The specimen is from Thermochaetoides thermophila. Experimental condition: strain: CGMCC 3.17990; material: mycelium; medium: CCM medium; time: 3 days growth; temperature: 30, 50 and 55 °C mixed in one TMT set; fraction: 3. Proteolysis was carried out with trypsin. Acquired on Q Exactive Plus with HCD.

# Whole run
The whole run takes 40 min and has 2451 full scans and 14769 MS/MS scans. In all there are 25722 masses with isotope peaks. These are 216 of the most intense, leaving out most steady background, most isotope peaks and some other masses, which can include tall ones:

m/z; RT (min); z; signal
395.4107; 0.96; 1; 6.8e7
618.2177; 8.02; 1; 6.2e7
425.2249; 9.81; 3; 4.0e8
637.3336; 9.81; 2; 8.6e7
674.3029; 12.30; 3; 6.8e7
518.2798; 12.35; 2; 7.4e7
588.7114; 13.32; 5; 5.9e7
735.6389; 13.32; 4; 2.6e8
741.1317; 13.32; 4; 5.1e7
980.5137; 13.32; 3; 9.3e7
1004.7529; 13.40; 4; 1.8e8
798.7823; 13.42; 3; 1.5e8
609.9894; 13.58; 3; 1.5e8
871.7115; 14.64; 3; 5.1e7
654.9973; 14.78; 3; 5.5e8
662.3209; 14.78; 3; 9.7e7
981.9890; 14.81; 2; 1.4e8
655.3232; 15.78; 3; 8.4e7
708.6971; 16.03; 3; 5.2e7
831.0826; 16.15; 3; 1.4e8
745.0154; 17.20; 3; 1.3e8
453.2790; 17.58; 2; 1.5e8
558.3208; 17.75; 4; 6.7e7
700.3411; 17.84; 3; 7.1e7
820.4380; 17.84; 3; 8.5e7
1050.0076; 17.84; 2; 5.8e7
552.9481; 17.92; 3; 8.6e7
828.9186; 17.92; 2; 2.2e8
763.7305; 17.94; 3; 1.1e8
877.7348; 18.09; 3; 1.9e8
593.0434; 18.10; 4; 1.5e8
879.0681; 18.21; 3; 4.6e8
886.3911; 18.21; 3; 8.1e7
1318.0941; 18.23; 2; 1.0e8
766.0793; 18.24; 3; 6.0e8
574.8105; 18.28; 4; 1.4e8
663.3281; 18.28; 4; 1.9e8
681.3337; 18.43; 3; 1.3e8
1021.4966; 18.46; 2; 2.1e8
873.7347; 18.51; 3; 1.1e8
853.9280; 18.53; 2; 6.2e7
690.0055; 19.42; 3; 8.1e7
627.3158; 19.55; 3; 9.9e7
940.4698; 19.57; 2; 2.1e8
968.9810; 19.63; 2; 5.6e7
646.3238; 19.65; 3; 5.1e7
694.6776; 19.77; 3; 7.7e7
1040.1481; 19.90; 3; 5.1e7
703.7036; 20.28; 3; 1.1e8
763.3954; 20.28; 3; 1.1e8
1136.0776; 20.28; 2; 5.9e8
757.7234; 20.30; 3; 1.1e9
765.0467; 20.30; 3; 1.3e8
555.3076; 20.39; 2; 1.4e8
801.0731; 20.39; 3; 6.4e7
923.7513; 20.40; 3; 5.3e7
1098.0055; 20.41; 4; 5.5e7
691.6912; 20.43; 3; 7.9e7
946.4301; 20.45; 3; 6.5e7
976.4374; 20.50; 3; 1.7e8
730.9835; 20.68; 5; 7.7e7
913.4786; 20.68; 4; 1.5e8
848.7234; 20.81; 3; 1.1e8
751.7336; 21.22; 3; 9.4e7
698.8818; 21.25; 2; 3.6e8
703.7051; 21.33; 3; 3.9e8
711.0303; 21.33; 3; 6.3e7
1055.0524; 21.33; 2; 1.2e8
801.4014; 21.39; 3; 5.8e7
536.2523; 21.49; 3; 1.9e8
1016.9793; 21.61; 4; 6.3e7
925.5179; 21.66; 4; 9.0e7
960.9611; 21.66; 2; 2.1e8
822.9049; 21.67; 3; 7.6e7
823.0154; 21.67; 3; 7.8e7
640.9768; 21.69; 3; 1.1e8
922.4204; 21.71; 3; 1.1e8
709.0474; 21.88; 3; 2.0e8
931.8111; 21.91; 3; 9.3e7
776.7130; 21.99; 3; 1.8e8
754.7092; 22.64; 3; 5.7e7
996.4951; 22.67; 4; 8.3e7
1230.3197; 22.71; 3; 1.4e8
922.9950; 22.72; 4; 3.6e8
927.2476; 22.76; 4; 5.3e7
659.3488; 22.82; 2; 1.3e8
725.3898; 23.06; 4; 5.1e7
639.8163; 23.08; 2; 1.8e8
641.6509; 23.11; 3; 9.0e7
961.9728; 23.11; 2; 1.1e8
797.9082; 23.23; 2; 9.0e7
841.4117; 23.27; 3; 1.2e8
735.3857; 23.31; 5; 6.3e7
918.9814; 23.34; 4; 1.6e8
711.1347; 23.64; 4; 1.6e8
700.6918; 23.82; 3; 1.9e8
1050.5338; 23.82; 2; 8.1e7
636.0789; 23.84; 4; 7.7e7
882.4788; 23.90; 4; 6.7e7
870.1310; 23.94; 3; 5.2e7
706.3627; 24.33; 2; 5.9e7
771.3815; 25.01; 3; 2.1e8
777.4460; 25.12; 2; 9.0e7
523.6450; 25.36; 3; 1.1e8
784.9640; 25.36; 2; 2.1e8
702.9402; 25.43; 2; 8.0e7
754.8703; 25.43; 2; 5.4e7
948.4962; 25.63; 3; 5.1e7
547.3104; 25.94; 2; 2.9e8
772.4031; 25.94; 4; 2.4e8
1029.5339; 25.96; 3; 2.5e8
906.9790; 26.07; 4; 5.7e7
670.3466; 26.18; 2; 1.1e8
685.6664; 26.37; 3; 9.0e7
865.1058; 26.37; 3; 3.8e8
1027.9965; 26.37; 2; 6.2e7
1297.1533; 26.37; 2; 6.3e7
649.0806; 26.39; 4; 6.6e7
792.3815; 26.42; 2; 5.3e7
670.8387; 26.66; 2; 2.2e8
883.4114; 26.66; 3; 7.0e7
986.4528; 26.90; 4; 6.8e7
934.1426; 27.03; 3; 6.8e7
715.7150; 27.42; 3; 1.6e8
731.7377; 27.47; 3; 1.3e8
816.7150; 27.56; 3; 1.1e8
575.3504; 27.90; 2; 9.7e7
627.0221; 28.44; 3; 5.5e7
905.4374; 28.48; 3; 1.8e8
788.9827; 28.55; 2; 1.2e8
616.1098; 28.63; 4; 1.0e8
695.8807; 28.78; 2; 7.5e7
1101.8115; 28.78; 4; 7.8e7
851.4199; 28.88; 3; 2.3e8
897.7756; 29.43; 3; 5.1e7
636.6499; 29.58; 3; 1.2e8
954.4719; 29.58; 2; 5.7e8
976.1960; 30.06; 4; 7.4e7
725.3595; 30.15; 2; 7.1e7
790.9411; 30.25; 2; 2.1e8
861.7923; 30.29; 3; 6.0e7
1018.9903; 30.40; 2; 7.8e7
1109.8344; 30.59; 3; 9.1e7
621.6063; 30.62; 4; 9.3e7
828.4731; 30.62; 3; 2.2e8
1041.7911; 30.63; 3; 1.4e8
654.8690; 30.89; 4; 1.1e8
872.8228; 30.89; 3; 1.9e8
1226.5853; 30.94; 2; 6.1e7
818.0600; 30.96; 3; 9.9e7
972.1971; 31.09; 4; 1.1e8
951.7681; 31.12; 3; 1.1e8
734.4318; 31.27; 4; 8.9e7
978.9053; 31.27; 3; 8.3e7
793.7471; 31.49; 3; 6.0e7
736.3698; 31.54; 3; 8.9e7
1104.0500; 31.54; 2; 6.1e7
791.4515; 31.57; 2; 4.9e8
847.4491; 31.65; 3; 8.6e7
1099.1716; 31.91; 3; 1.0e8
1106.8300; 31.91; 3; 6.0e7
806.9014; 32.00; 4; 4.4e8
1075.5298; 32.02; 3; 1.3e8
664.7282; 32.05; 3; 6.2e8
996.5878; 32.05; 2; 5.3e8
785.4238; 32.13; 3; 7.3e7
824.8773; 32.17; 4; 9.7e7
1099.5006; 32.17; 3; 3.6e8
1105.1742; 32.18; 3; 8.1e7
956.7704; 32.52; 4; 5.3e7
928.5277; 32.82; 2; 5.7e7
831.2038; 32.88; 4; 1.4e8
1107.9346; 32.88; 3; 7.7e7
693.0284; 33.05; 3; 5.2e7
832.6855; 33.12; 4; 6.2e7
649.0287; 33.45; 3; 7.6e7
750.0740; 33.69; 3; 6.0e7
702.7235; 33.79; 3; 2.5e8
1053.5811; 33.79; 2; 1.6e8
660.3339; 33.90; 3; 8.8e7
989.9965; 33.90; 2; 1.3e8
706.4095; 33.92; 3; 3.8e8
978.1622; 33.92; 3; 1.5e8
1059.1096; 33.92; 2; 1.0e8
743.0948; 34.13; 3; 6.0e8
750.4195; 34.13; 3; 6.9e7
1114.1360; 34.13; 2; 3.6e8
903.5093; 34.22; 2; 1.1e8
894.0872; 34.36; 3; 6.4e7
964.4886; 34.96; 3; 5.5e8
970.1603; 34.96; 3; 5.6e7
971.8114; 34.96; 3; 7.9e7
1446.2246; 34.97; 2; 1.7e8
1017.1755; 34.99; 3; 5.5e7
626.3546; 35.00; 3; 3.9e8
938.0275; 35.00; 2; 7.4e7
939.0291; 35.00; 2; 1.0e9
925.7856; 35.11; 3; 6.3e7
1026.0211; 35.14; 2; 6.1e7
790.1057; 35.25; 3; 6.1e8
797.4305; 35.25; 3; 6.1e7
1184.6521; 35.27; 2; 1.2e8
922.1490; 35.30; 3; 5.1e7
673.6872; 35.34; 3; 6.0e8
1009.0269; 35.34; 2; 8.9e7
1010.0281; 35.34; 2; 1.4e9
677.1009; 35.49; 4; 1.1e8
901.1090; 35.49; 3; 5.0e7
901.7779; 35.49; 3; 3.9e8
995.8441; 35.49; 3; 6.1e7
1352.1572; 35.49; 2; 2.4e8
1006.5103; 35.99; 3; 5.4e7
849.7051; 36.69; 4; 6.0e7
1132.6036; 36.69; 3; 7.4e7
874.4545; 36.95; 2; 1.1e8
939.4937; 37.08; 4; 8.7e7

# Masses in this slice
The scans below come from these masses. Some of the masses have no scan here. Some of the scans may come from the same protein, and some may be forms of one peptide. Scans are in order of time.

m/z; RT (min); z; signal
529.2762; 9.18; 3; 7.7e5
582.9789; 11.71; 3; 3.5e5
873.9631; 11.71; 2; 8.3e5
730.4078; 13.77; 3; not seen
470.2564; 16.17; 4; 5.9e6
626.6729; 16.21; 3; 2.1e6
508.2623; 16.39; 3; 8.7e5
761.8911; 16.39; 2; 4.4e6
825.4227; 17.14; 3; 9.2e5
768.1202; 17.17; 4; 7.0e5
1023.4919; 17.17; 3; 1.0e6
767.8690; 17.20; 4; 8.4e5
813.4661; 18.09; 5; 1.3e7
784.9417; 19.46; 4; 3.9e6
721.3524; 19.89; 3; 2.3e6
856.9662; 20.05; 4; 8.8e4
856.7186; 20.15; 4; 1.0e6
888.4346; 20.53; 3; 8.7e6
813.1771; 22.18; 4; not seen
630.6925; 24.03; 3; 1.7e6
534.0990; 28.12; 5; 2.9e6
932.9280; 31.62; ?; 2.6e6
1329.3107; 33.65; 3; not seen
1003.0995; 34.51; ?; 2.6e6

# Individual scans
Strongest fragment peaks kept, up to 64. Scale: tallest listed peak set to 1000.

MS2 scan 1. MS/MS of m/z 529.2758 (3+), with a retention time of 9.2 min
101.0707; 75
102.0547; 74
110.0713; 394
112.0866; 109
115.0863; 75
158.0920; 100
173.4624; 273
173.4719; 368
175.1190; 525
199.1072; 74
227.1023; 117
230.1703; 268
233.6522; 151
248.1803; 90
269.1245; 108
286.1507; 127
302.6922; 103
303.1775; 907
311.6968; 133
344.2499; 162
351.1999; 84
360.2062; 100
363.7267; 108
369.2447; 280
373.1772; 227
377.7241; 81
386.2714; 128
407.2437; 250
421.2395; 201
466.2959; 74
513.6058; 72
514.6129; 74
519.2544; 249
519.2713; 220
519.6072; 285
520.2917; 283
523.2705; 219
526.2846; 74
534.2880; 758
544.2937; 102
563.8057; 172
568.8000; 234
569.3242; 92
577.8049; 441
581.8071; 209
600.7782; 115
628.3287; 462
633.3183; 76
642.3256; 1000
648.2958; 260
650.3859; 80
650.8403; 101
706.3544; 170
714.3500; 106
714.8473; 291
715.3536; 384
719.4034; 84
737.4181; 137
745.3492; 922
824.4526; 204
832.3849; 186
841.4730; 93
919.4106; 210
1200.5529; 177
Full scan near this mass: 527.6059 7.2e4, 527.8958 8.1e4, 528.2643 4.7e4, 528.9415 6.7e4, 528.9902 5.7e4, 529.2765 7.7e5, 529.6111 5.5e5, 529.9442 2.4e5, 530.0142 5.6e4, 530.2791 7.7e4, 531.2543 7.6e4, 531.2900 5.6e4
Best candidate: [TMT6plex]-RPPSSSPESEQR
Confidence: very strong, 99%
Not ruled out: none
Protein: prephenate dehydratase (CTHT_0023050, G0S4P4, Chaetomium thermophilum)
Assignments: immonium Q at 101.07 | immonium E at 102.05 | immonium R-NH3 at 112.09 | y1-NH3 at 158.09 | y1 at 175.12 | internal PE-CO at 199.11 | internal PE at 227.10 | intact tag at 230.17 | b2-NH3++ at 233.65 | y2-NH3 at 286.15 | y2 at 303.18 | y6++ at 373.18 | b5++ at 377.72 | b1 at 386.27 | b6++ at 421.24 | b2-NH3 at 466.30 | y4 at 519.25 | parent-H2O+++ at 523.27 | b8++ at 534.29 | b9-H2O++ at 568.80 | b9++ at 577.80 | y11++ at 600.78 | b10-H2O++ at 633.32 | b10++ at 642.33 | y5 at 648.30 | b4-NH3 at 650.39 | b11++ at 706.35 | b5-NH3 at 737.42 | y6 at 745.35 | b6-NH3 at 824.45 | y7 at 832.38 | b6 at 841.47 | y8 at 919.41 | y11 at 1200.55

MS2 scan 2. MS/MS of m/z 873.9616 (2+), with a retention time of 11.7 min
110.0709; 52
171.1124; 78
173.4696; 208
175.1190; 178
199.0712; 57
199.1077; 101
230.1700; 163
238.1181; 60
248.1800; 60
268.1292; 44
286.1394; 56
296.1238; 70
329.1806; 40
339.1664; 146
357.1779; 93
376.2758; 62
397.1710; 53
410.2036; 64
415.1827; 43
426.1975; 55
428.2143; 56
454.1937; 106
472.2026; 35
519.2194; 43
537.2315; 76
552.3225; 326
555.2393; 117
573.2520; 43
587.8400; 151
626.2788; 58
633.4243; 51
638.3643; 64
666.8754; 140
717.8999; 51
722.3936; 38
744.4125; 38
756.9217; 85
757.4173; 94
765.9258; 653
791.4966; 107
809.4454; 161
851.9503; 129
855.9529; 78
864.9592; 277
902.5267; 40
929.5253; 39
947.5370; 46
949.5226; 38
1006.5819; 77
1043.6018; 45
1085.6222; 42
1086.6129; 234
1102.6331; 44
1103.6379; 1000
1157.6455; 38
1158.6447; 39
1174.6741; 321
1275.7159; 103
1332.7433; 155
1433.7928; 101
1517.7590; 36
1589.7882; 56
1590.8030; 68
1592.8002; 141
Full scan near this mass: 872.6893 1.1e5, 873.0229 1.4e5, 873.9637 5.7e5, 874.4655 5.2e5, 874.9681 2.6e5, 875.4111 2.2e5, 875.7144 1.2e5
Best candidate: [Acetyl]-SSPTGTAPSQSATK[TMT6plex]R
Confidence: very strong, 99%
Not ruled out: none
Protein: choline-phosphate cytidylyltransferase (CTHT_0045960, G0S9I0, Chaetomium thermophilum)
Assignments: internal PT-CO at 171.11 | y1 at 175.12 | b2-H2O at 199.07 | internal PT at 199.11 | intact tag at 230.17 | a3 at 286.14 | b3-H2O at 296.12 | internal PTGT at 357.18 | b4-H2O at 397.17 | b4 at 415.18 | internal PTGTA at 428.21 | b5-H2O at 454.19 | b5 at 472.20 | y8++ at 552.32 | b6-H2O at 555.24 | b6 at 573.25 | y9++ at 587.84 | b7-H2O at 626.28 | y3 at 633.42 | y10++ at 638.36 | y11++ at 666.88 | y13-H2O++ at 756.92 | y13-NH3++ at 757.42 | y13++ at 765.93 | y5 at 791.50 | y14++ at 809.45 | parent-H2O++ at 864.96 | y6-NH3 at 902.53 | y7 at 1006.58 | y8-H2O at 1085.62 | y8-NH3 at 1086.61 | y8 at 1103.64 | y9-NH3 at 1157.65 | y9-NH3 isotope at 1158.64 | y9 at 1174.67 | y10 at 1275.72 | y11 at 1332.74 | y12 at 1433.79

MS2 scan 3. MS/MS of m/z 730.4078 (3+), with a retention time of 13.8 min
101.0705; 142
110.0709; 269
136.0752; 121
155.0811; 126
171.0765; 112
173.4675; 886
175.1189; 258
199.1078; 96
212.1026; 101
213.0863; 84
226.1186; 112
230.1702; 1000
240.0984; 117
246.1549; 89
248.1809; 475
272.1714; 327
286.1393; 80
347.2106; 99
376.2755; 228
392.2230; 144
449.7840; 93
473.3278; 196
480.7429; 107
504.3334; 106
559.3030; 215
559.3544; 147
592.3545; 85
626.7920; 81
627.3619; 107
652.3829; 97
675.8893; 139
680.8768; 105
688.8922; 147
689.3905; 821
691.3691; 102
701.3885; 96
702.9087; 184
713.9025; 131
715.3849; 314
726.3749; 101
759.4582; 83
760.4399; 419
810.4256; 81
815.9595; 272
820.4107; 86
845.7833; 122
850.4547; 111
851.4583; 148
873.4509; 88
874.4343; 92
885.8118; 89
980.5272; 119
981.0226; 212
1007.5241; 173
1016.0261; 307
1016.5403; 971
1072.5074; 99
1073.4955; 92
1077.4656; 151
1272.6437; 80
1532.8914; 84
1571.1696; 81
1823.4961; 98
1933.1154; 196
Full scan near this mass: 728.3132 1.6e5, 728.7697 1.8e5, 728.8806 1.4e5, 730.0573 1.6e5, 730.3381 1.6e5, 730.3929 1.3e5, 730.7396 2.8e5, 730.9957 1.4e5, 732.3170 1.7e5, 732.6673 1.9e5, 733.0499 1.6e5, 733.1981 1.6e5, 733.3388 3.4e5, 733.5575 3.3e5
Best candidate: [TMT6plex]-GGSGAPETGEK[TMT6plex]PASEK[TMT6plex]
Confidence: very strong, 99%
Not ruled out: none
Protein: GB1/RHD3-type G domain-containing protein (SEY1, G0RYQ1, Chaetomium thermophilum)
Assignments: intact tag at 230.17 | y1 at 376.28 | b5 at 559.30 | y6++ at 559.35 | y3 at 592.35 | y8++ at 652.38 | y9++ at 702.91 | b11++ at 715.38 | y5 at 760.44 | y11++ at 815.96 | b10 at 1072.51

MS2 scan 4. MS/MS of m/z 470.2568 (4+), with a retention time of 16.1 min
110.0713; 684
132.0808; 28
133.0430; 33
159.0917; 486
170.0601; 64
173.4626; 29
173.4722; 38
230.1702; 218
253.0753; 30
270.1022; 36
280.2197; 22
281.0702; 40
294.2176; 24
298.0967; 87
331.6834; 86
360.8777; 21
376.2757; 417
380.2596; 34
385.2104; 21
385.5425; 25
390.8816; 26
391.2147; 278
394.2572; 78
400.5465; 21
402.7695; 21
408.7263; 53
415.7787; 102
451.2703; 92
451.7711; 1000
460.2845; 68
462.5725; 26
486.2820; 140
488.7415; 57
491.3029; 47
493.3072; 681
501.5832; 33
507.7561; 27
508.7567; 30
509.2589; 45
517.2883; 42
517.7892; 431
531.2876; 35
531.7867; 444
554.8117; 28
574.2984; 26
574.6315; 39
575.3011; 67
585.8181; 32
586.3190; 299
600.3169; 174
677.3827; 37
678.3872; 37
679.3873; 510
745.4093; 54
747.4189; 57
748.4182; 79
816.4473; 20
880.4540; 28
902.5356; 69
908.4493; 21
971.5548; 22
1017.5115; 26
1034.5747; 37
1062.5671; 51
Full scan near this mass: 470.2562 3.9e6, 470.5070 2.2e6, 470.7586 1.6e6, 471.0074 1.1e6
Best candidate: [TMT6plex]-K[TMT6plex]AEDC[Carbamidomethyl]HWN[Deamidated]K[TMT6plex] at M+2
Confidence: strong, 90%
Not ruled out: none
Protein: alpha-1,2-Mannosidase (CTHT_0016550, G0S2A6, Chaetomium thermophilum)
Assignments: immonium H at 110.07 | immonium C(cam) at 133.04 | immonium W at 159.09 | intact tag at 230.17 | internal C[Carbamidomethyl]H-CO at 270.10 | b1++ at 294.22 | internal C[Carbamidomethyl]H at 298.10 | y1 at 376.28 | b3++ at 394.26 | b6+++ at 400.55 | b4++ at 451.77 | b7+++ at 462.57 | y2 at 491.30 | b5++ at 531.79 | b6++ at 600.32 | y3 at 677.38 | y3 isotope at 678.39 | y3 2nd isotope at 679.39 | b4 at 902.54 | a5 at 1034.57 | b5 at 1062.57

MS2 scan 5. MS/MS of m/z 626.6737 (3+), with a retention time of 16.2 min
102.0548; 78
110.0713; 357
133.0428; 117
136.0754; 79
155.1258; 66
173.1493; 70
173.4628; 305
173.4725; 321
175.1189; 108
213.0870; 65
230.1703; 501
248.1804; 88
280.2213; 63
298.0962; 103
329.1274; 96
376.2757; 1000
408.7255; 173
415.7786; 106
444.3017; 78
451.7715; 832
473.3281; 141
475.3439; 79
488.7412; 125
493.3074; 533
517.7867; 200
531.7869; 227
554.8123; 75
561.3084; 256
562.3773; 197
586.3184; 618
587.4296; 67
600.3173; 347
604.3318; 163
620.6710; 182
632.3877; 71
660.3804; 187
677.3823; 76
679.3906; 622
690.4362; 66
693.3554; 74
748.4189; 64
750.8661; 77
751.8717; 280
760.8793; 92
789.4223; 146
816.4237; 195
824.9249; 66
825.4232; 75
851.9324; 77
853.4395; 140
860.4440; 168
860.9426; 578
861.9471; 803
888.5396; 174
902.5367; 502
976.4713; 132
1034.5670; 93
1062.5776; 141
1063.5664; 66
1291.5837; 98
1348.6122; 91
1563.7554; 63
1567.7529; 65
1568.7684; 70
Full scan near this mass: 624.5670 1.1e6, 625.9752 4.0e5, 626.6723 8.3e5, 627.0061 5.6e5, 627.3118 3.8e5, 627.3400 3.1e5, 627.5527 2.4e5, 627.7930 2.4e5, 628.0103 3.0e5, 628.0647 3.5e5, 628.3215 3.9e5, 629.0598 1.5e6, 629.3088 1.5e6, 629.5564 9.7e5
Best candidate: [TMT6plex]-K[TMT6plex]AEDC[Carbamidomethyl]HWN[Deamidated]K[TMT6plex] at M+2
Confidence: strong, 90%
Not ruled out: none
Protein: alpha-1,2-Mannosidase (CTHT_0016550, G0S2A6, Chaetomium thermophilum)
Assignments: immonium E at 102.05 | immonium H at 110.07 | immonium C(cam) at 133.04 | intact tag at 230.17 | y1 at 376.28 | b4++ at 451.77 | b5++ at 531.79 | b1 at 587.43 | b6++ at 600.32 | y3 at 677.38 | b7++ at 693.36 | b8++ at 750.87 | b4 at 902.54

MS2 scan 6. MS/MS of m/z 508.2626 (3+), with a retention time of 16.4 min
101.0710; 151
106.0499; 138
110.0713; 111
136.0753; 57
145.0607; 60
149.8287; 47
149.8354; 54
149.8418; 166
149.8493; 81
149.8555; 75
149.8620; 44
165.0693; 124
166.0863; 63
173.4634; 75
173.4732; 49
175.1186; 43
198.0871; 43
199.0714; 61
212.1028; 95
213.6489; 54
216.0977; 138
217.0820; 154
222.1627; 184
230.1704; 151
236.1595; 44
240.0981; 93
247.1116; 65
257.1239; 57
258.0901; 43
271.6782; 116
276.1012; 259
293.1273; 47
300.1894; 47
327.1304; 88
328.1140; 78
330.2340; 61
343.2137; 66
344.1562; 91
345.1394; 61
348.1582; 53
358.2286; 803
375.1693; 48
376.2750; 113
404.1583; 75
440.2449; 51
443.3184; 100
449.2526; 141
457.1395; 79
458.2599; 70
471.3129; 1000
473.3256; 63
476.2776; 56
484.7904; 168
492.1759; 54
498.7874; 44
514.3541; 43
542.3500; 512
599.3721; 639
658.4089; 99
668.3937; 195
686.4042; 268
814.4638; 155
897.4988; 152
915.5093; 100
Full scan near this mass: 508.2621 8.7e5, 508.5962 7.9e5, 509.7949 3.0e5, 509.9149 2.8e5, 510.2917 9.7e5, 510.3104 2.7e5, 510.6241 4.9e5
Best candidate: [TMT6plex]-QIAGSQTVM[Oxidation]QQS
Confidence: very strong, 99%
Not ruled out: none
Protein: Importin-95 (CTHT_0012280, G0S143, Chaetomium thermophilum)
Assignments: immonium Q at 101.07 | y1 at 106.05 | internal GS at 145.06 | y2-H2O at 216.10 | y2-NH3 at 217.08 | intact tag at 230.17 | internal VM[Oxidation] at 247.11 | internal QQ at 257.12 | internal M[Oxidation]Q at 276.10 | a1 at 330.23 | y3-H2O at 344.16 | y3-NH3 at 345.14 | internal TVM[Oxidation] at 348.16 | b1 at 358.23 | internal VM[Oxidation]Q at 375.17 | internal M[Oxidation]QQ at 404.16 | a2 at 443.32 | b2 at 471.31 | y4-NH3 at 492.18 | a3 at 514.35 | b3 at 542.35 | b4 at 599.37 | a5 at 658.41 | b5-H2O at 668.39 | b5 at 686.40 | b6 at 814.46 | b7-H2O at 897.50 | b7 at 915.51

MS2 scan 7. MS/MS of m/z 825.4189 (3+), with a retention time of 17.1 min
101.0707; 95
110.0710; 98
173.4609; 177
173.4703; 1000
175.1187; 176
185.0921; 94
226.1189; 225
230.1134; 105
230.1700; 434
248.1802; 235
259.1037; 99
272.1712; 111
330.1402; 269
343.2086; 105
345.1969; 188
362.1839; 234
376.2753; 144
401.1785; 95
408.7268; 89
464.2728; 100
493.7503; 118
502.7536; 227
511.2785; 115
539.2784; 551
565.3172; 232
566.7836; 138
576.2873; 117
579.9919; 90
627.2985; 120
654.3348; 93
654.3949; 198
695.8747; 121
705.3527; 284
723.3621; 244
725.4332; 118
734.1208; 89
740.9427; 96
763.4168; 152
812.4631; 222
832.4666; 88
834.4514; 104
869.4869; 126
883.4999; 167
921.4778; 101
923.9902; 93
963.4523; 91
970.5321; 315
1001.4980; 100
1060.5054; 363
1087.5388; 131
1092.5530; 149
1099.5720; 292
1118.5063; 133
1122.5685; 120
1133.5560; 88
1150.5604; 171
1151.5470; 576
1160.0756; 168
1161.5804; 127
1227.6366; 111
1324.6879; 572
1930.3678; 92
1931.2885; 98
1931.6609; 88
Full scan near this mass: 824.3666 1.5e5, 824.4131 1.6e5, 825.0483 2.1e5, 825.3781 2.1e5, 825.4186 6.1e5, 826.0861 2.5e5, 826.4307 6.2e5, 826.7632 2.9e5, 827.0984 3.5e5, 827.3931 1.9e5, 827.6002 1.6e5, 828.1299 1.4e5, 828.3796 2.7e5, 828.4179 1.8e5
Best candidate: [TMT6plex]-N[Deamidated]GHPSPTTQPQESASAPTLPAR
Confidence: very strong, 99%
Not ruled out: none
Protein: Transglutaminase-like domain-containing protein (CTHT_0030220, G0S3Q2, Chaetomium thermophilum)
Assignments: immonium Q at 101.07 | immonium H at 110.07 | y1 at 175.12 | internal PS at 185.09 | internal QP at 226.12 | internal TQ at 230.11 | intact tag at 230.17 | y3 at 343.21 | b1 at 345.20 | b5++ at 362.18 | b8-H2O++ at 502.75 | a3 at 511.28 | b3 at 539.28 | b9-H2O++ at 566.78 | y13-NH3++ at 654.33 | y6 at 654.39 | b5-H2O at 705.35 | b5 at 723.36 | y7 at 725.43 | y8 at 812.46 | y9 at 883.50 | y10 at 970.53 | y11 at 1099.57 | a9 at 1122.57 | b9 at 1150.56 | y12 at 1227.64 | y13 at 1324.69

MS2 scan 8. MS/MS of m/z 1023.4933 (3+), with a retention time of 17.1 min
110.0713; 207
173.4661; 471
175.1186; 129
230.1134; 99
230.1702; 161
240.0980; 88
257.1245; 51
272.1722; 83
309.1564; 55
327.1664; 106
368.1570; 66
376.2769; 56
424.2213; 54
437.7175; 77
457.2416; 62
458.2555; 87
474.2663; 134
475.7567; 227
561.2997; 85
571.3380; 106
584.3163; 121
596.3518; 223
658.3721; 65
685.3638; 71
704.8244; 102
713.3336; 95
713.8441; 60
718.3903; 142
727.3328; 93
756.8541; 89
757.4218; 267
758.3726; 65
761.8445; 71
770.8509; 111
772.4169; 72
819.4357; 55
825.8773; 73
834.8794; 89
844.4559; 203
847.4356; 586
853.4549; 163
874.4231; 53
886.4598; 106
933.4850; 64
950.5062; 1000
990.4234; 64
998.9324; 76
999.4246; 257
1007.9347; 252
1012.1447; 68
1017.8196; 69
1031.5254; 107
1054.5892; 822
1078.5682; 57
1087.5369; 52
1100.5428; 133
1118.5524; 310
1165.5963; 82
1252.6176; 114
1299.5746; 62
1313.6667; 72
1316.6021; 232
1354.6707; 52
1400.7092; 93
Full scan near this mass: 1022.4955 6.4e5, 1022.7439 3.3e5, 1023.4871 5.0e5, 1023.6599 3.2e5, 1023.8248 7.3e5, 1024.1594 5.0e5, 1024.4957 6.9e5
Best candidate: [TMT6plex]-GGNLSNNSNNDHSQSGSDPISPVSPTTR
Confidence: very strong, 99%
Not ruled out: none
Protein: choline-phosphate cytidylyltransferase (CTHT_0045960, G0S9I0, Chaetomium thermophilum)
Assignments: immonium H at 110.07 | y1 at 175.12 | intact tag at 230.17 | y4-NH3 at 457.24 | b3 at 458.26 | y4 at 474.27 | y5 at 561.30 | b4 at 571.34 | b5 at 658.37 | b12++ at 727.33 | y7 at 757.42 | b13-H2O++ at 761.84 | b13++ at 770.85 | b6 at 772.42 | b14-H2O++ at 825.88 | b14++ at 834.88 | y8 at 844.46 | b7 at 886.46 | b18-H2O++ at 998.93 | b18-NH3++ at 999.42 | b18++ at 1007.93 | parent-NH3+++ at 1017.82 | y10 at 1054.59 | b9 at 1087.54 | b11-NH3 at 1299.57 | y13 at 1313.67 | b11 at 1316.60 | y14 at 1400.71

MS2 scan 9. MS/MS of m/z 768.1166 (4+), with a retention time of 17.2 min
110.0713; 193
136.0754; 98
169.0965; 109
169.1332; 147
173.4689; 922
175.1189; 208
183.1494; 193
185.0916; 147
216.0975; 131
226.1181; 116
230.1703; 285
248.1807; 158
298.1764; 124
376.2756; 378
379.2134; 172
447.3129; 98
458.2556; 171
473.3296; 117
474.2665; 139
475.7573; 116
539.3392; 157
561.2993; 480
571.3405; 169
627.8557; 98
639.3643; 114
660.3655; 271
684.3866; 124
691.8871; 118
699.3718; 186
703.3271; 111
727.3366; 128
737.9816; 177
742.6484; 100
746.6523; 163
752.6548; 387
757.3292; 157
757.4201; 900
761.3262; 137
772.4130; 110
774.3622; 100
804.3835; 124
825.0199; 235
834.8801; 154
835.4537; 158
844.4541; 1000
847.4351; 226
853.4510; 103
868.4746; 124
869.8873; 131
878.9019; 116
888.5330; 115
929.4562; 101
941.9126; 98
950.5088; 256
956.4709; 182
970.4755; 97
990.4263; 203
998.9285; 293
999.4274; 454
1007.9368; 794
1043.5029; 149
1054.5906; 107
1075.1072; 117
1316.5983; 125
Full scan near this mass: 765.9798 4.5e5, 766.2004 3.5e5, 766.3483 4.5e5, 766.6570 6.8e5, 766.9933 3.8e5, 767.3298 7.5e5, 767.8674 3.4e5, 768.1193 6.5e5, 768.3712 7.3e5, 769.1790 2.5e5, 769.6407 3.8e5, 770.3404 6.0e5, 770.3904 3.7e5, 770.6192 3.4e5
Best candidate: [TMT6plex]-GGNLSNNSNNDHSQSGSDPISPVSPTTR at M+1
Confidence: strong, 90%
Not ruled out: none
Protein: choline-phosphate cytidylyltransferase (CTHT_0045960, G0S9I0, Chaetomium thermophilum)
Assignments: immonium H at 110.07 | y1 at 175.12 | internal SP at 185.09 | internal SQ at 216.10 | intact tag at 230.17 | internal PIS at 298.18 | y7++ at 379.21 | b3 at 458.26 | y4 at 474.27 | y5 at 561.30 | b4 at 571.34 | y6 at 660.37 | b12++ at 727.34 | y7 at 757.42 | b6 at 772.41 | b14++ at 834.88 | y8 at 844.45 | b15-NH3++ at 869.89 | b17-NH3++ at 941.91 | b8-NH3 at 956.47 | b18-H2O++ at 998.93 | b18-NH3++ at 999.43 | b18++ at 1007.94 | y10 at 1054.59 | b11 at 1316.60

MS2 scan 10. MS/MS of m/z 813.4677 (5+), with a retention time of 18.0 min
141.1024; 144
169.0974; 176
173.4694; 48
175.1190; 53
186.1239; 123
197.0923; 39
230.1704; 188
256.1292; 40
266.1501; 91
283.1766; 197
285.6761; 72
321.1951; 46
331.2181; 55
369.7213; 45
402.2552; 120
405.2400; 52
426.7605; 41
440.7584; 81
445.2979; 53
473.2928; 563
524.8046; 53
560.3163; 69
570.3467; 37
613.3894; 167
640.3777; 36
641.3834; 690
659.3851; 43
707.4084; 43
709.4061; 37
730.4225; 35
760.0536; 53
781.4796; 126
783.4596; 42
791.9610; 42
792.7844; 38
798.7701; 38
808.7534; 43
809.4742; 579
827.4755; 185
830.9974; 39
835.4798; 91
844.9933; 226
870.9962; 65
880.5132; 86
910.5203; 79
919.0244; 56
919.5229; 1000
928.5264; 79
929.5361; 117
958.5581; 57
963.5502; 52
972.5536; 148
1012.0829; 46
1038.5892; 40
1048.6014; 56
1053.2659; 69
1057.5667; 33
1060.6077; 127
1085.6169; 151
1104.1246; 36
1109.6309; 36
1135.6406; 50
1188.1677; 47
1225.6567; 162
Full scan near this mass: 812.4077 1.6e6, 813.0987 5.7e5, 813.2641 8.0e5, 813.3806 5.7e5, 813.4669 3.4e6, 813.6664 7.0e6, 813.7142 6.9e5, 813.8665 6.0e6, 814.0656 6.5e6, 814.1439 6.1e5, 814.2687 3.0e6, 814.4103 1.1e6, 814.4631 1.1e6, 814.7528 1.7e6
Best candidate: [TMT6plex]-APAPAPPK[TMT6plex]QEAPASPK[TMT6plex]PASK[TMT6plex]PAETPAVTLGNR
Confidence: strong, 90%
Not ruled out: none
Protein: dihydrolipoyllysine-residue succinyltransferase (CTHT_0048180, G0SAX9, Chaetomium thermophilum)
Assignments: internal PA-CO at 141.10 | internal PA at 169.10 | y1 at 175.12 | intact tag at 230.17 | internal PAS at 256.13 | internal PAP at 266.15 | y8-H2O++ at 405.24 | internal SK[TMT6plex] at 445.30 | y5 at 560.32 | internal ASPK[TMT6plex] at 613.39 | y6 at 659.39 | y7 at 730.42 | internal PASK[TMT6plex]PA at 781.48 | internal PK[TMT6plex]QEA at 783.46 | y13++ at 791.96 | internal PPK[TMT6plex]QE at 809.47 | y8 at 827.48 | y14++ at 835.48 | y15++ at 871.00 | internal PPK[TMT6plex]QEA at 880.51 | y9-H2O at 910.52 | y16++ at 919.52 | y9 at 928.53 | y10 at 1057.57 | y12 at 1225.66

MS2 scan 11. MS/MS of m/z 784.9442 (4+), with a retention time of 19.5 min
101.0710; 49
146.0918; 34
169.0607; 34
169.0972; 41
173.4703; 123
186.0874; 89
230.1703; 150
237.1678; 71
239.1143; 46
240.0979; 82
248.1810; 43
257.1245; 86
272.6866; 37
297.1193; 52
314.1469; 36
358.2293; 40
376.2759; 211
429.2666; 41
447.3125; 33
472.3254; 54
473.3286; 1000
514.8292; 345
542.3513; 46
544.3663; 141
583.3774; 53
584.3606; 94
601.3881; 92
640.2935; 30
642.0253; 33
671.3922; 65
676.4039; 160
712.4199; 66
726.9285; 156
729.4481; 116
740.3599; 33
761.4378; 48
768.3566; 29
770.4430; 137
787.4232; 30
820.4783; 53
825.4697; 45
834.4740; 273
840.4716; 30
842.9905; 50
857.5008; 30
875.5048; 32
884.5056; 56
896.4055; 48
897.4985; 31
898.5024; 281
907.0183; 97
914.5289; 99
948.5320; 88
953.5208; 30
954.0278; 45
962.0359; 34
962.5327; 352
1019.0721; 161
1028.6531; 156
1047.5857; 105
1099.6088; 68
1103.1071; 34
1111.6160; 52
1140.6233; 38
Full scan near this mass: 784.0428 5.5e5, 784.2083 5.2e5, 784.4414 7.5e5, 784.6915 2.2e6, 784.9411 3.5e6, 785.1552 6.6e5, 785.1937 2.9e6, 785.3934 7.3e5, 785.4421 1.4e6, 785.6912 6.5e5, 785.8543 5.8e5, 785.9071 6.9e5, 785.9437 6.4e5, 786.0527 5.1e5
Best candidate: [TMT6plex]-QALEK[TMT6plex]PPETSQQQLGQGQQQPK[TMT6plex] at M+1
Confidence: very strong, 99%
Not ruled out: none
Protein: SAGA complex subunit Spt7 (CTHT_0016160, G0S267, Chaetomium thermophilum)
Assignments: immonium Q at 101.07 | internal GQ at 186.09 | intact tag at 230.17 | y2++ at 237.17 | internal QQ at 257.12 | internal QGQ at 314.15 | b1 at 358.23 | y1 at 376.28 | b2 at 429.27 | y2 at 473.33 | b5++ at 514.83 | b3 at 542.35 | y3-H2O at 583.38 | y3-NH3 at 584.36 | y3 at 601.39 | internal PPETSQ at 640.29 | b4 at 671.39 | b8++ at 676.40 | y4-NH3 at 712.42 | b9++ at 726.93 | y4 at 729.45 | b10-H2O++ at 761.44 | b10++ at 770.44 | b11-H2O++ at 825.47 | b11++ at 834.47 | y5-NH3 at 840.47 | y5 at 857.50 | y6-NH3 at 897.50 | b12++ at 898.50 | y6 at 914.53 | b13-H2O++ at 953.52 | b13-NH3++ at 954.03 | b13++ at 962.53 | b14++ at 1019.07 | b5 at 1028.65 | b15++ at 1047.59 | y8 at 1099.61 | b16-NH3++ at 1103.11 | b16++ at 1111.62

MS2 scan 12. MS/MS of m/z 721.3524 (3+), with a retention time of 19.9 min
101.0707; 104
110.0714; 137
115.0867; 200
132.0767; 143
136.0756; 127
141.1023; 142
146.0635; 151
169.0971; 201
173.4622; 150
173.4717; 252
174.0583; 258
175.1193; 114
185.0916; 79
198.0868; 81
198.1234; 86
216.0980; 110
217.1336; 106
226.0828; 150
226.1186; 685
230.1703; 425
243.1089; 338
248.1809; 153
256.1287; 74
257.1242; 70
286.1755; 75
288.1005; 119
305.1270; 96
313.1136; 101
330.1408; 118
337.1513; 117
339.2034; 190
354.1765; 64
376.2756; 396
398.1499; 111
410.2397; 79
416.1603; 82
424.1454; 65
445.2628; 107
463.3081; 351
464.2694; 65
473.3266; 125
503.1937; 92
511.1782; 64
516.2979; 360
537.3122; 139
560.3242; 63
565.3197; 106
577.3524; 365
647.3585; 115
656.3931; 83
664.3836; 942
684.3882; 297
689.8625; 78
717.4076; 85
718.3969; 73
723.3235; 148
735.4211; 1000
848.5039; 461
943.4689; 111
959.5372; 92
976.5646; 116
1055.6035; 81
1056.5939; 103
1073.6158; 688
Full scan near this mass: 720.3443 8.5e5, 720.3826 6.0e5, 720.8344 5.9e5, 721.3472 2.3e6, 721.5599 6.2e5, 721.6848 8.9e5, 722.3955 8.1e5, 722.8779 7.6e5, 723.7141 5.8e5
Best candidate: [Acetyl]-MNQSENSQQPQLASNSK[TMT6plex]
Confidence: very strong, 99%
Not ruled out: none
Protein: DUF1941 family protein (CTHT_0070050, G0SHH6, Chaetomium thermophilum)
Assignments: immonium Q at 101.07 | a1 at 146.06 | b1 at 174.06 | internal QS-H2O at 198.09 | internal QP-CO at 198.12 | internal QS at 216.10 | internal QP at 226.12 | intact tag at 230.17 | internal NQ at 243.11 | internal QQ at 257.12 | b2 at 288.10 | internal NQS at 330.14 | internal PQL at 339.20 | internal QQP at 354.18 | y1 at 376.28 | b3-H2O at 398.15 | internal PQLA at 410.24 | b3 at 416.16 | y2 at 463.31 | b4 at 503.19 | y8++ at 537.31 | y3-NH3 at 560.32 | y3 at 577.35 | y4-NH3 at 647.36 | y4 at 664.38 | y5-H2O at 717.41 | y5-NH3 at 718.40 | y5 at 735.42 | y6 at 848.50 | y7-NH3 at 959.54 | y7 at 976.56 | y8-H2O at 1055.60 | y8-NH3 at 1056.59 | y8 at 1073.62

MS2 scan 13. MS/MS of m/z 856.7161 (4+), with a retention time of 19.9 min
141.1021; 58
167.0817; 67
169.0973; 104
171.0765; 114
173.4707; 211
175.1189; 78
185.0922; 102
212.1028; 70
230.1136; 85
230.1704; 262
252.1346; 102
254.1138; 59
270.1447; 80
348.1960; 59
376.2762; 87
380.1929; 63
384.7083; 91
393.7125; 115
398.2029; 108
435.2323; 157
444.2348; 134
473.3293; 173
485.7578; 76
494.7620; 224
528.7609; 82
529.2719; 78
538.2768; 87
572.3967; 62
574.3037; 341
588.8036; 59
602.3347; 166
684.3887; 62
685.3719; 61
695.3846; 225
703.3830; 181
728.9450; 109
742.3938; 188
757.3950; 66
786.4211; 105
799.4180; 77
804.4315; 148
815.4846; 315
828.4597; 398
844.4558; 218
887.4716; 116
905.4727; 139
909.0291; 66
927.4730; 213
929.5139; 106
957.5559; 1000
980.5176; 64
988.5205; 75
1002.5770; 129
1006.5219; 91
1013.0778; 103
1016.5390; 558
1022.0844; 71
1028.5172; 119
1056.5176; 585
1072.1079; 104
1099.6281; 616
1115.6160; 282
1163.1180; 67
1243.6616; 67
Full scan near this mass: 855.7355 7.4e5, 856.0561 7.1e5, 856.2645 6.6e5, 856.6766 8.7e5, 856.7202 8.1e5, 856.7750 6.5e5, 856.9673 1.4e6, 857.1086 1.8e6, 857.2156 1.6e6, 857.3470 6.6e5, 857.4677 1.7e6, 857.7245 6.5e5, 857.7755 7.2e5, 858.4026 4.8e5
Best candidate: [TMT6plex]-AATETTTTSTSTQPSSSVK[TMT6plex]PPPLPPQPTR
Confidence: very strong, 99%
Not ruled out: none
Protein: Transglutaminase-like domain-containing protein (CTHT_0030220, G0S3Q2, Chaetomium thermophilum)
Assignments: y1 at 175.12 | intact tag at 230.17 | y6++ at 348.20 | b4 at 602.33 | b5-H2O at 685.37 | y6 at 695.38 | b5 at 703.38 | y11++ at 728.95 | b6-H2O at 786.42 | b6 at 804.43 | internal PSSSVK[TMT6plex] at 815.48 | b7-H2O at 887.47 | b7 at 905.47 | y15++ at 909.03 | y16++ at 957.56 | b8-H2O at 988.52 | y9 at 1002.58 | b8 at 1006.52 | y17-NH3++ at 1013.08 | y18++ at 1072.11 | y10 at 1099.63 | y19++ at 1115.62 | b19++ at 1163.12

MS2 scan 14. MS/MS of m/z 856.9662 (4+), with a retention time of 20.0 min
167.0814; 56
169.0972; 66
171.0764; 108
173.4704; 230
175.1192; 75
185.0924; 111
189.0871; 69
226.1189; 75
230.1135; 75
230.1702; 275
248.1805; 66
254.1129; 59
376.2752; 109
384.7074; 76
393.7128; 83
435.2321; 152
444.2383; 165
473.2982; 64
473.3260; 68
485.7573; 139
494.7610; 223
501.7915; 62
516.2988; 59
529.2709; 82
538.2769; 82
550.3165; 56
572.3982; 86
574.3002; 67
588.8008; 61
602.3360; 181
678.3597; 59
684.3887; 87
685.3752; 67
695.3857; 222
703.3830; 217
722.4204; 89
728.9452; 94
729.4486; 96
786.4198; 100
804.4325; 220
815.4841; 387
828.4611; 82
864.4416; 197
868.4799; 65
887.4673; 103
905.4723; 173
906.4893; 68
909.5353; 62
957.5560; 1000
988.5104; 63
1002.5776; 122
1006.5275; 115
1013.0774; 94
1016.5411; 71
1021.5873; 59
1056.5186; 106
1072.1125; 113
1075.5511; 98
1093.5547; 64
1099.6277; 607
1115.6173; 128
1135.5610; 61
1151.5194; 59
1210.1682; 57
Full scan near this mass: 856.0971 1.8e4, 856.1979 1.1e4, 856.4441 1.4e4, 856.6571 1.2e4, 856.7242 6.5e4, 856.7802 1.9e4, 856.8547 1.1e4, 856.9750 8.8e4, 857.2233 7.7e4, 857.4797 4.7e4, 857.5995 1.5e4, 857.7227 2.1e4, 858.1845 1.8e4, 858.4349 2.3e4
Best candidate: [TMT6plex]-AATETTTTSTSTQPSSSVK[TMT6plex]PPPLPPQPTR at M+1
Confidence: very strong, 99%
Not ruled out: none
Protein: Transglutaminase-like domain-containing protein (CTHT_0030220, G0S3Q2, Chaetomium thermophilum)
Assignments: internal PS-H2O at 167.08 | internal TS-H2O at 171.08 | y1 at 175.12 | internal PS at 185.09 | internal TS at 189.09 | internal QP at 226.12 | internal TQ at 230.11 | intact tag at 230.17 | b3 at 473.30 | y9++ at 501.79 | y10++ at 550.32 | b4 at 602.34 | y6-NH3 at 678.36 | b5-H2O at 685.38 | y6 at 695.39 | b5 at 703.38 | y11++ at 728.95 | y11++ isotope at 729.45 | b6-H2O at 786.42 | b6 at 804.43 | internal PSSSVK[TMT6plex] at 815.48 | b7-H2O at 887.47 | b7 at 905.47 | y16++ at 957.56 | b8-H2O at 988.51 | y9 at 1002.58 | b8 at 1006.53 | y17-NH3++ at 1013.08 | y17++ at 1021.59 | y18++ at 1072.11 | b9-H2O at 1075.55 | b9 at 1093.55 | y10 at 1099.63 | y19++ at 1115.62

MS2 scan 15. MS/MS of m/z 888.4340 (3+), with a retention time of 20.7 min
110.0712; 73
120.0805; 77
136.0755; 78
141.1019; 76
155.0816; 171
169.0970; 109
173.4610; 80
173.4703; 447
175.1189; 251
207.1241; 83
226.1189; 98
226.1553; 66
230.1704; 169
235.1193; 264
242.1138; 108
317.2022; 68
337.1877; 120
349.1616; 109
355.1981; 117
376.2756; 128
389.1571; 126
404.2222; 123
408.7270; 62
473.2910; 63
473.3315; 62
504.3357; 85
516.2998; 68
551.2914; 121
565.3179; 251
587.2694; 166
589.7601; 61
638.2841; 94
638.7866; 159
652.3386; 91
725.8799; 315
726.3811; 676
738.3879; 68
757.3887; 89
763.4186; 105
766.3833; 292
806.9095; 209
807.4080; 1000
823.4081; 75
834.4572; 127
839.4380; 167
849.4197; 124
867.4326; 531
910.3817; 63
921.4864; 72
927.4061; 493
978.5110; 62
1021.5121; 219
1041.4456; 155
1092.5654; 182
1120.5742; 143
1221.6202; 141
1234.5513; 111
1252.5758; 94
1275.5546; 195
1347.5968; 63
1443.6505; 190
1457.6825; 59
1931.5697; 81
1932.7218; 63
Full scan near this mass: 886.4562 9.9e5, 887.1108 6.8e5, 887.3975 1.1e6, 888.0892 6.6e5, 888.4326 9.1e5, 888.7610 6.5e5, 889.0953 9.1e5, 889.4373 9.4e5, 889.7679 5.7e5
Best candidate: [TMT6plex]-SFTEILGDEPVDEPGSPSEGRGR at M+3
Confidence: weak, 60%
Not ruled out: none
Protein: Uncharacterized protein (CTHT_0054070, G0SBM1, Chaetomium thermophilum), if the peptide is right
Assignments: immonium F at 120.08 | y1 at 175.12 | intact tag at 230.17 | b1 at 317.20 | b3 at 565.32 | b9 at 1221.62

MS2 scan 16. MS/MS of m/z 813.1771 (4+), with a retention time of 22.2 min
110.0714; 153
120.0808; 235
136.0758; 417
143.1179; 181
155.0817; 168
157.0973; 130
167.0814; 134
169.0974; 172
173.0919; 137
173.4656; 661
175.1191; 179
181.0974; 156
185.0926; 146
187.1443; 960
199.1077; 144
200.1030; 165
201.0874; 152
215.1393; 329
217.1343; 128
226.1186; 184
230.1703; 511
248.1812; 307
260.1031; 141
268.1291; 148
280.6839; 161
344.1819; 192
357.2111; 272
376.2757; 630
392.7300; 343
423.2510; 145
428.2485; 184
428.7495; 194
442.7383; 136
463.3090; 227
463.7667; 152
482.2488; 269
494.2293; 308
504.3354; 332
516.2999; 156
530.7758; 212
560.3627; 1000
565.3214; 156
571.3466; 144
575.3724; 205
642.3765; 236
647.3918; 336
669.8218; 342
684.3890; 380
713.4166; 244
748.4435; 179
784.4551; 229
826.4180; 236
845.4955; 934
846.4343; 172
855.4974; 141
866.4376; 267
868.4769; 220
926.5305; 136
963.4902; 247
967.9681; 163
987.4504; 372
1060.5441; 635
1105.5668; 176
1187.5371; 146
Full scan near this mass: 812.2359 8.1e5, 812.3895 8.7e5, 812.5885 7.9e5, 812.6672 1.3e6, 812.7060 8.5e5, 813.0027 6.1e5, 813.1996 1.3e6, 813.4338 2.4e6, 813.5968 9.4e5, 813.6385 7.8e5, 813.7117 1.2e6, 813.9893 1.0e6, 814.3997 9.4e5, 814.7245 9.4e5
Best candidate: TLEAPVRPPAEGTAEAQVATATNEPTSPSK[TMT6plex]
Confidence: strong, 90%
Not ruled out: none
Protein: Dihydrolipoamide acetyltransferase component of pyruvate dehydrogenase complex (CTHT_0009610, G0S0D3, Chaetomium thermophilum)
Assignments: a2 at 187.14 | b2 at 215.14 | intact tag at 230.17 | y3++ at 280.68 | b3 at 344.18 | y1 at 376.28 | y6++ at 423.25 | y2 at 463.31 | y3 at 560.36 | y4 at 647.39 | y5 at 748.44 | y6 at 845.50

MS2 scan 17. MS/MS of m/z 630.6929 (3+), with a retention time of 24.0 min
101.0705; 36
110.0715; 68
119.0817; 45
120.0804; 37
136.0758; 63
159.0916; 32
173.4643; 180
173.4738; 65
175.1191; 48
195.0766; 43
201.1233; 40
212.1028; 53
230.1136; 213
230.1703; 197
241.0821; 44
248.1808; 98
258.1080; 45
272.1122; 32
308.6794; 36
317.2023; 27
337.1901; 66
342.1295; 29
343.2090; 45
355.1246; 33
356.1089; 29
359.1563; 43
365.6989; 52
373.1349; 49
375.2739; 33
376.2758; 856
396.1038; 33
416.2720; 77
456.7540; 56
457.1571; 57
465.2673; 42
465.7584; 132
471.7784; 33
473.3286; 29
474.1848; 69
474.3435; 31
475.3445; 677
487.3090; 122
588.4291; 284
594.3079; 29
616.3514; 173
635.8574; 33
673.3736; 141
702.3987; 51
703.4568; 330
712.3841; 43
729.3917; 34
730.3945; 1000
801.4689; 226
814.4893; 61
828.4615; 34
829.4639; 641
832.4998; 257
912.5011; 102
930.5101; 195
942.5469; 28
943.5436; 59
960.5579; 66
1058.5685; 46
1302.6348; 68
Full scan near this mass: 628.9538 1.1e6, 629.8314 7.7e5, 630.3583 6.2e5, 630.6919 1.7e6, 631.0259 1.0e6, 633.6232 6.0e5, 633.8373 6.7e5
Best candidate: [TMT6plex]-SVAEGGVTQEDLVK[TMT6plex]
Confidence: very strong, 99%
Not ruled out: none
Protein: Cytochrome b-c1 complex subunit 2, mitochondrial (CTHT_0007240, G0RYM7, Chaetomium thermophilum)
Assignments: immonium Q at 101.07 | internal VT at 201.12 | internal TQ-H2O at 212.10 | internal TQ at 230.11 | intact tag at 230.17 | internal QE at 258.11 | b1 at 317.20 | internal QED-H2O at 355.12 | internal TQE at 359.16 | internal QED at 373.13 | y1 at 376.28 | b2 at 416.27 | y6-H2O++ at 471.78 | internal TQED at 474.18 | y2 at 475.34 | b3 at 487.31 | y3 at 588.43 | b4 at 616.35 | b5 at 673.37 | a6 at 702.40 | y4 at 703.46 | b6-H2O at 712.38 | y12-NH3++ at 729.39 | b6 at 730.39 | a7 at 801.47 | y5-H2O at 814.49 | b7 at 829.46 | y5 at 832.50 | b8-H2O at 912.50 | b8 at 930.51 | y6-H2O at 942.55 | y6 at 960.56 | b9 at 1058.57 | b11 at 1302.63

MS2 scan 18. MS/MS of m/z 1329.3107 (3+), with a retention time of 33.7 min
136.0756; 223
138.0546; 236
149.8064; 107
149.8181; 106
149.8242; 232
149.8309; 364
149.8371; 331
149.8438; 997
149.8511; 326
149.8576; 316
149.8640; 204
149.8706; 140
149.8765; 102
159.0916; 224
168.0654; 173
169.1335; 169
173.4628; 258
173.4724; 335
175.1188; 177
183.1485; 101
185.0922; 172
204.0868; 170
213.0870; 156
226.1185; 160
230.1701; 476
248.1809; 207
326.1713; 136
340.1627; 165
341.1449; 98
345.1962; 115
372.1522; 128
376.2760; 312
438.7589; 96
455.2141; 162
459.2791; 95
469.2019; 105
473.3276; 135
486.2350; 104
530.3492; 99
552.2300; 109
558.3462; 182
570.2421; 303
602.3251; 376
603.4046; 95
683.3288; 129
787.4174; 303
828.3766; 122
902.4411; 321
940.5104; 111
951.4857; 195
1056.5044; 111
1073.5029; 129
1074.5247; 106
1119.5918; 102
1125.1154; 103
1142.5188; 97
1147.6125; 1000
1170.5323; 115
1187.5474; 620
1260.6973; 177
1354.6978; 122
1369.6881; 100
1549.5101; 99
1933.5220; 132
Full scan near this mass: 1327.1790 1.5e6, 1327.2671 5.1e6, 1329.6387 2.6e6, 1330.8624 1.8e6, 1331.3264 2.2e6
Best candidate: [TMT6plex]-TAGVGGDN[Deamidated]GNNPQNEQVSWPDLEDIPVYSVGPATTR at M+1
Confidence: strong, 85%
Not ruled out: none
Protein: UROS (Uroporphyrinogen-III cosynthetase)-like protein (CTHT_0048480, G0SB09, Chaetomium thermophilum)
Assignments: immonium Y at 136.08 | immonium W at 159.09 | y1 at 175.12 | internal GPA at 226.12 | intact tag at 230.17 | internal PDL at 326.17 | internal NPQ at 340.16 | internal QNE at 372.15 | internal PDLE at 455.21 | b3 at 459.28 | internal PQNE at 469.20 | a4 at 530.35 | b4 at 558.35 | internal PDLED at 570.24 | y6 at 602.33 | internal PDLEDI at 683.33 | b7 at 787.42 | b8 at 902.44 | y9 at 951.49 | b10 at 1073.50 | y11 at 1147.61 | b11-NH3 at 1170.53 | b11 at 1187.55 | y12 at 1260.70

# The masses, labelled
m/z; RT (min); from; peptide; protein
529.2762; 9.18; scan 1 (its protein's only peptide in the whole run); [TMT6plex]-RPPSSSPESEQR; prephenate dehydratase (G0S4P4) (rests on one peptide)
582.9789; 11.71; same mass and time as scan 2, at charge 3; [Acetyl]-SSPTGTAPSQSATK[TMT6plex]R; choline-phosphate cytidylyltransferase (G0S9I0)
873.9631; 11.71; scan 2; [Acetyl]-SSPTGTAPSQSATK[TMT6plex]R; choline-phosphate cytidylyltransferase (G0S9I0)
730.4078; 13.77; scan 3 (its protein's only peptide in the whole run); [TMT6plex]-GGSGAPETGEK[TMT6plex]PASEK[TMT6plex]; SEY1 (rests on one peptide)
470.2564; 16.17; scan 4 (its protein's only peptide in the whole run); [TMT6plex]-K[TMT6plex]AEDC[Carbamidomethyl]HWN[Deamidated]K[TMT6plex] at M+2; alpha-1,2-Mannosidase (G0S2A6) (rests on one peptide)
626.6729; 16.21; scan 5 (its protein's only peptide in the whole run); [TMT6plex]-K[TMT6plex]AEDC[Carbamidomethyl]HWN[Deamidated]K[TMT6plex] at M+2; alpha-1,2-Mannosidase (G0S2A6) (rests on one peptide)
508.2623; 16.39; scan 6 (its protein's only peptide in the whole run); [TMT6plex]-QIAGSQTVM[Oxidation]QQS; Importin-95 (G0S143) (rests on one peptide)
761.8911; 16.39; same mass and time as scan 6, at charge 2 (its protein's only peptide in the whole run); [TMT6plex]-QIAGSQTVM[Oxidation]QQS; Importin-95 (G0S143) (rests on one peptide)
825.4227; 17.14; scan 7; [TMT6plex]-N[Deamidated]GHPSPTTQPQESASAPTLPAR; Transglutaminase-like domain-containing protein (G0S3Q2)
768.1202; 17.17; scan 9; [TMT6plex]-GGNLSNNSNNDHSQSGSDPISPVSPTTR at M+1; choline-phosphate cytidylyltransferase (G0S9I0)
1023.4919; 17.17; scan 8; [TMT6plex]-GGNLSNNSNNDHSQSGSDPISPVSPTTR; choline-phosphate cytidylyltransferase (G0S9I0)
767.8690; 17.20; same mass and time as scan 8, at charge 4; [TMT6plex]-GGNLSNNSNNDHSQSGSDPISPVSPTTR; choline-phosphate cytidylyltransferase (G0S9I0)
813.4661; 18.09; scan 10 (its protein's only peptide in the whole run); [TMT6plex]-APAPAPPK[TMT6plex]QEAPASPK[TMT6plex]PASK[TMT6plex]PAETPAVTLGNR; dihydrolipoyllysine-residue succinyltransferase (G0SAX9) (rests on one peptide)
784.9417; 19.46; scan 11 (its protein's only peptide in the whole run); [TMT6plex]-QALEK[TMT6plex]PPETSQQQLGQGQQQPK[TMT6plex] at M+1; SAGA complex subunit Spt7 (G0S267) (rests on one peptide)
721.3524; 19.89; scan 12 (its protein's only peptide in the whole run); [Acetyl]-MNQSENSQQPQLASNSK[TMT6plex]; DUF1941 family protein (G0SHH6) (rests on one peptide)
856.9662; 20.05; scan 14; [TMT6plex]-AATETTTTSTSTQPSSSVK[TMT6plex]PPPLPPQPTR at M+1; Transglutaminase-like domain-containing protein (G0S3Q2)
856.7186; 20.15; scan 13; [TMT6plex]-AATETTTTSTSTQPSSSVK[TMT6plex]PPPLPPQPTR; Transglutaminase-like domain-containing protein (G0S3Q2)
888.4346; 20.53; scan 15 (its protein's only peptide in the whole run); [TMT6plex]-SFTEILGDEPVDEPGSPSEGRGR at M+3 (uncertain); Uncharacterized protein (G0SBM1), if the peptide is right (rests on one peptide)
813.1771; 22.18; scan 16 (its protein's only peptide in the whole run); TLEAPVRPPAEGTAEAQVATATNEPTSPSK[TMT6plex]; Dihydrolipoamide acetyltransferase component of pyruvate dehydrogenase complex (G0S0D3) (rests on one peptide)
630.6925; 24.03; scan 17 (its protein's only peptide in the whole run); [TMT6plex]-SVAEGGVTQEDLVK[TMT6plex]; Cytochrome b-c1 complex subunit 2, mitochondrial (G0RYM7) (rests on one peptide)
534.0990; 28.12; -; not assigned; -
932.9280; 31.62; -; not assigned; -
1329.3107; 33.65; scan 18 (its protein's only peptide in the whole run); [TMT6plex]-TAGVGGDN[Deamidated]GNNPQNEQVSWPDLEDIPVYSVGPATTR at M+1; UROS (Uroporphyrinogen-III cosynthetase)-like protein (G0SB09) (rests on one peptide)
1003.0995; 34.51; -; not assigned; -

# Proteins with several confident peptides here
- Scans 2, 8 and 9: 2 peptides of choline-phosphate cytidylyltransferase (CTHT_0045960, G0S9I0, Chaetomium thermophilum). These scans cover residues 2-16 and 353-380 of its 460 residues.
- Scans 7, 13 and 14: 2 peptides of Transglutaminase-like domain-containing protein (CTHT_0030220, G0S3Q2, Chaetomium thermophilum). These scans cover residues 46-74 and 253-274 of its 701 residues.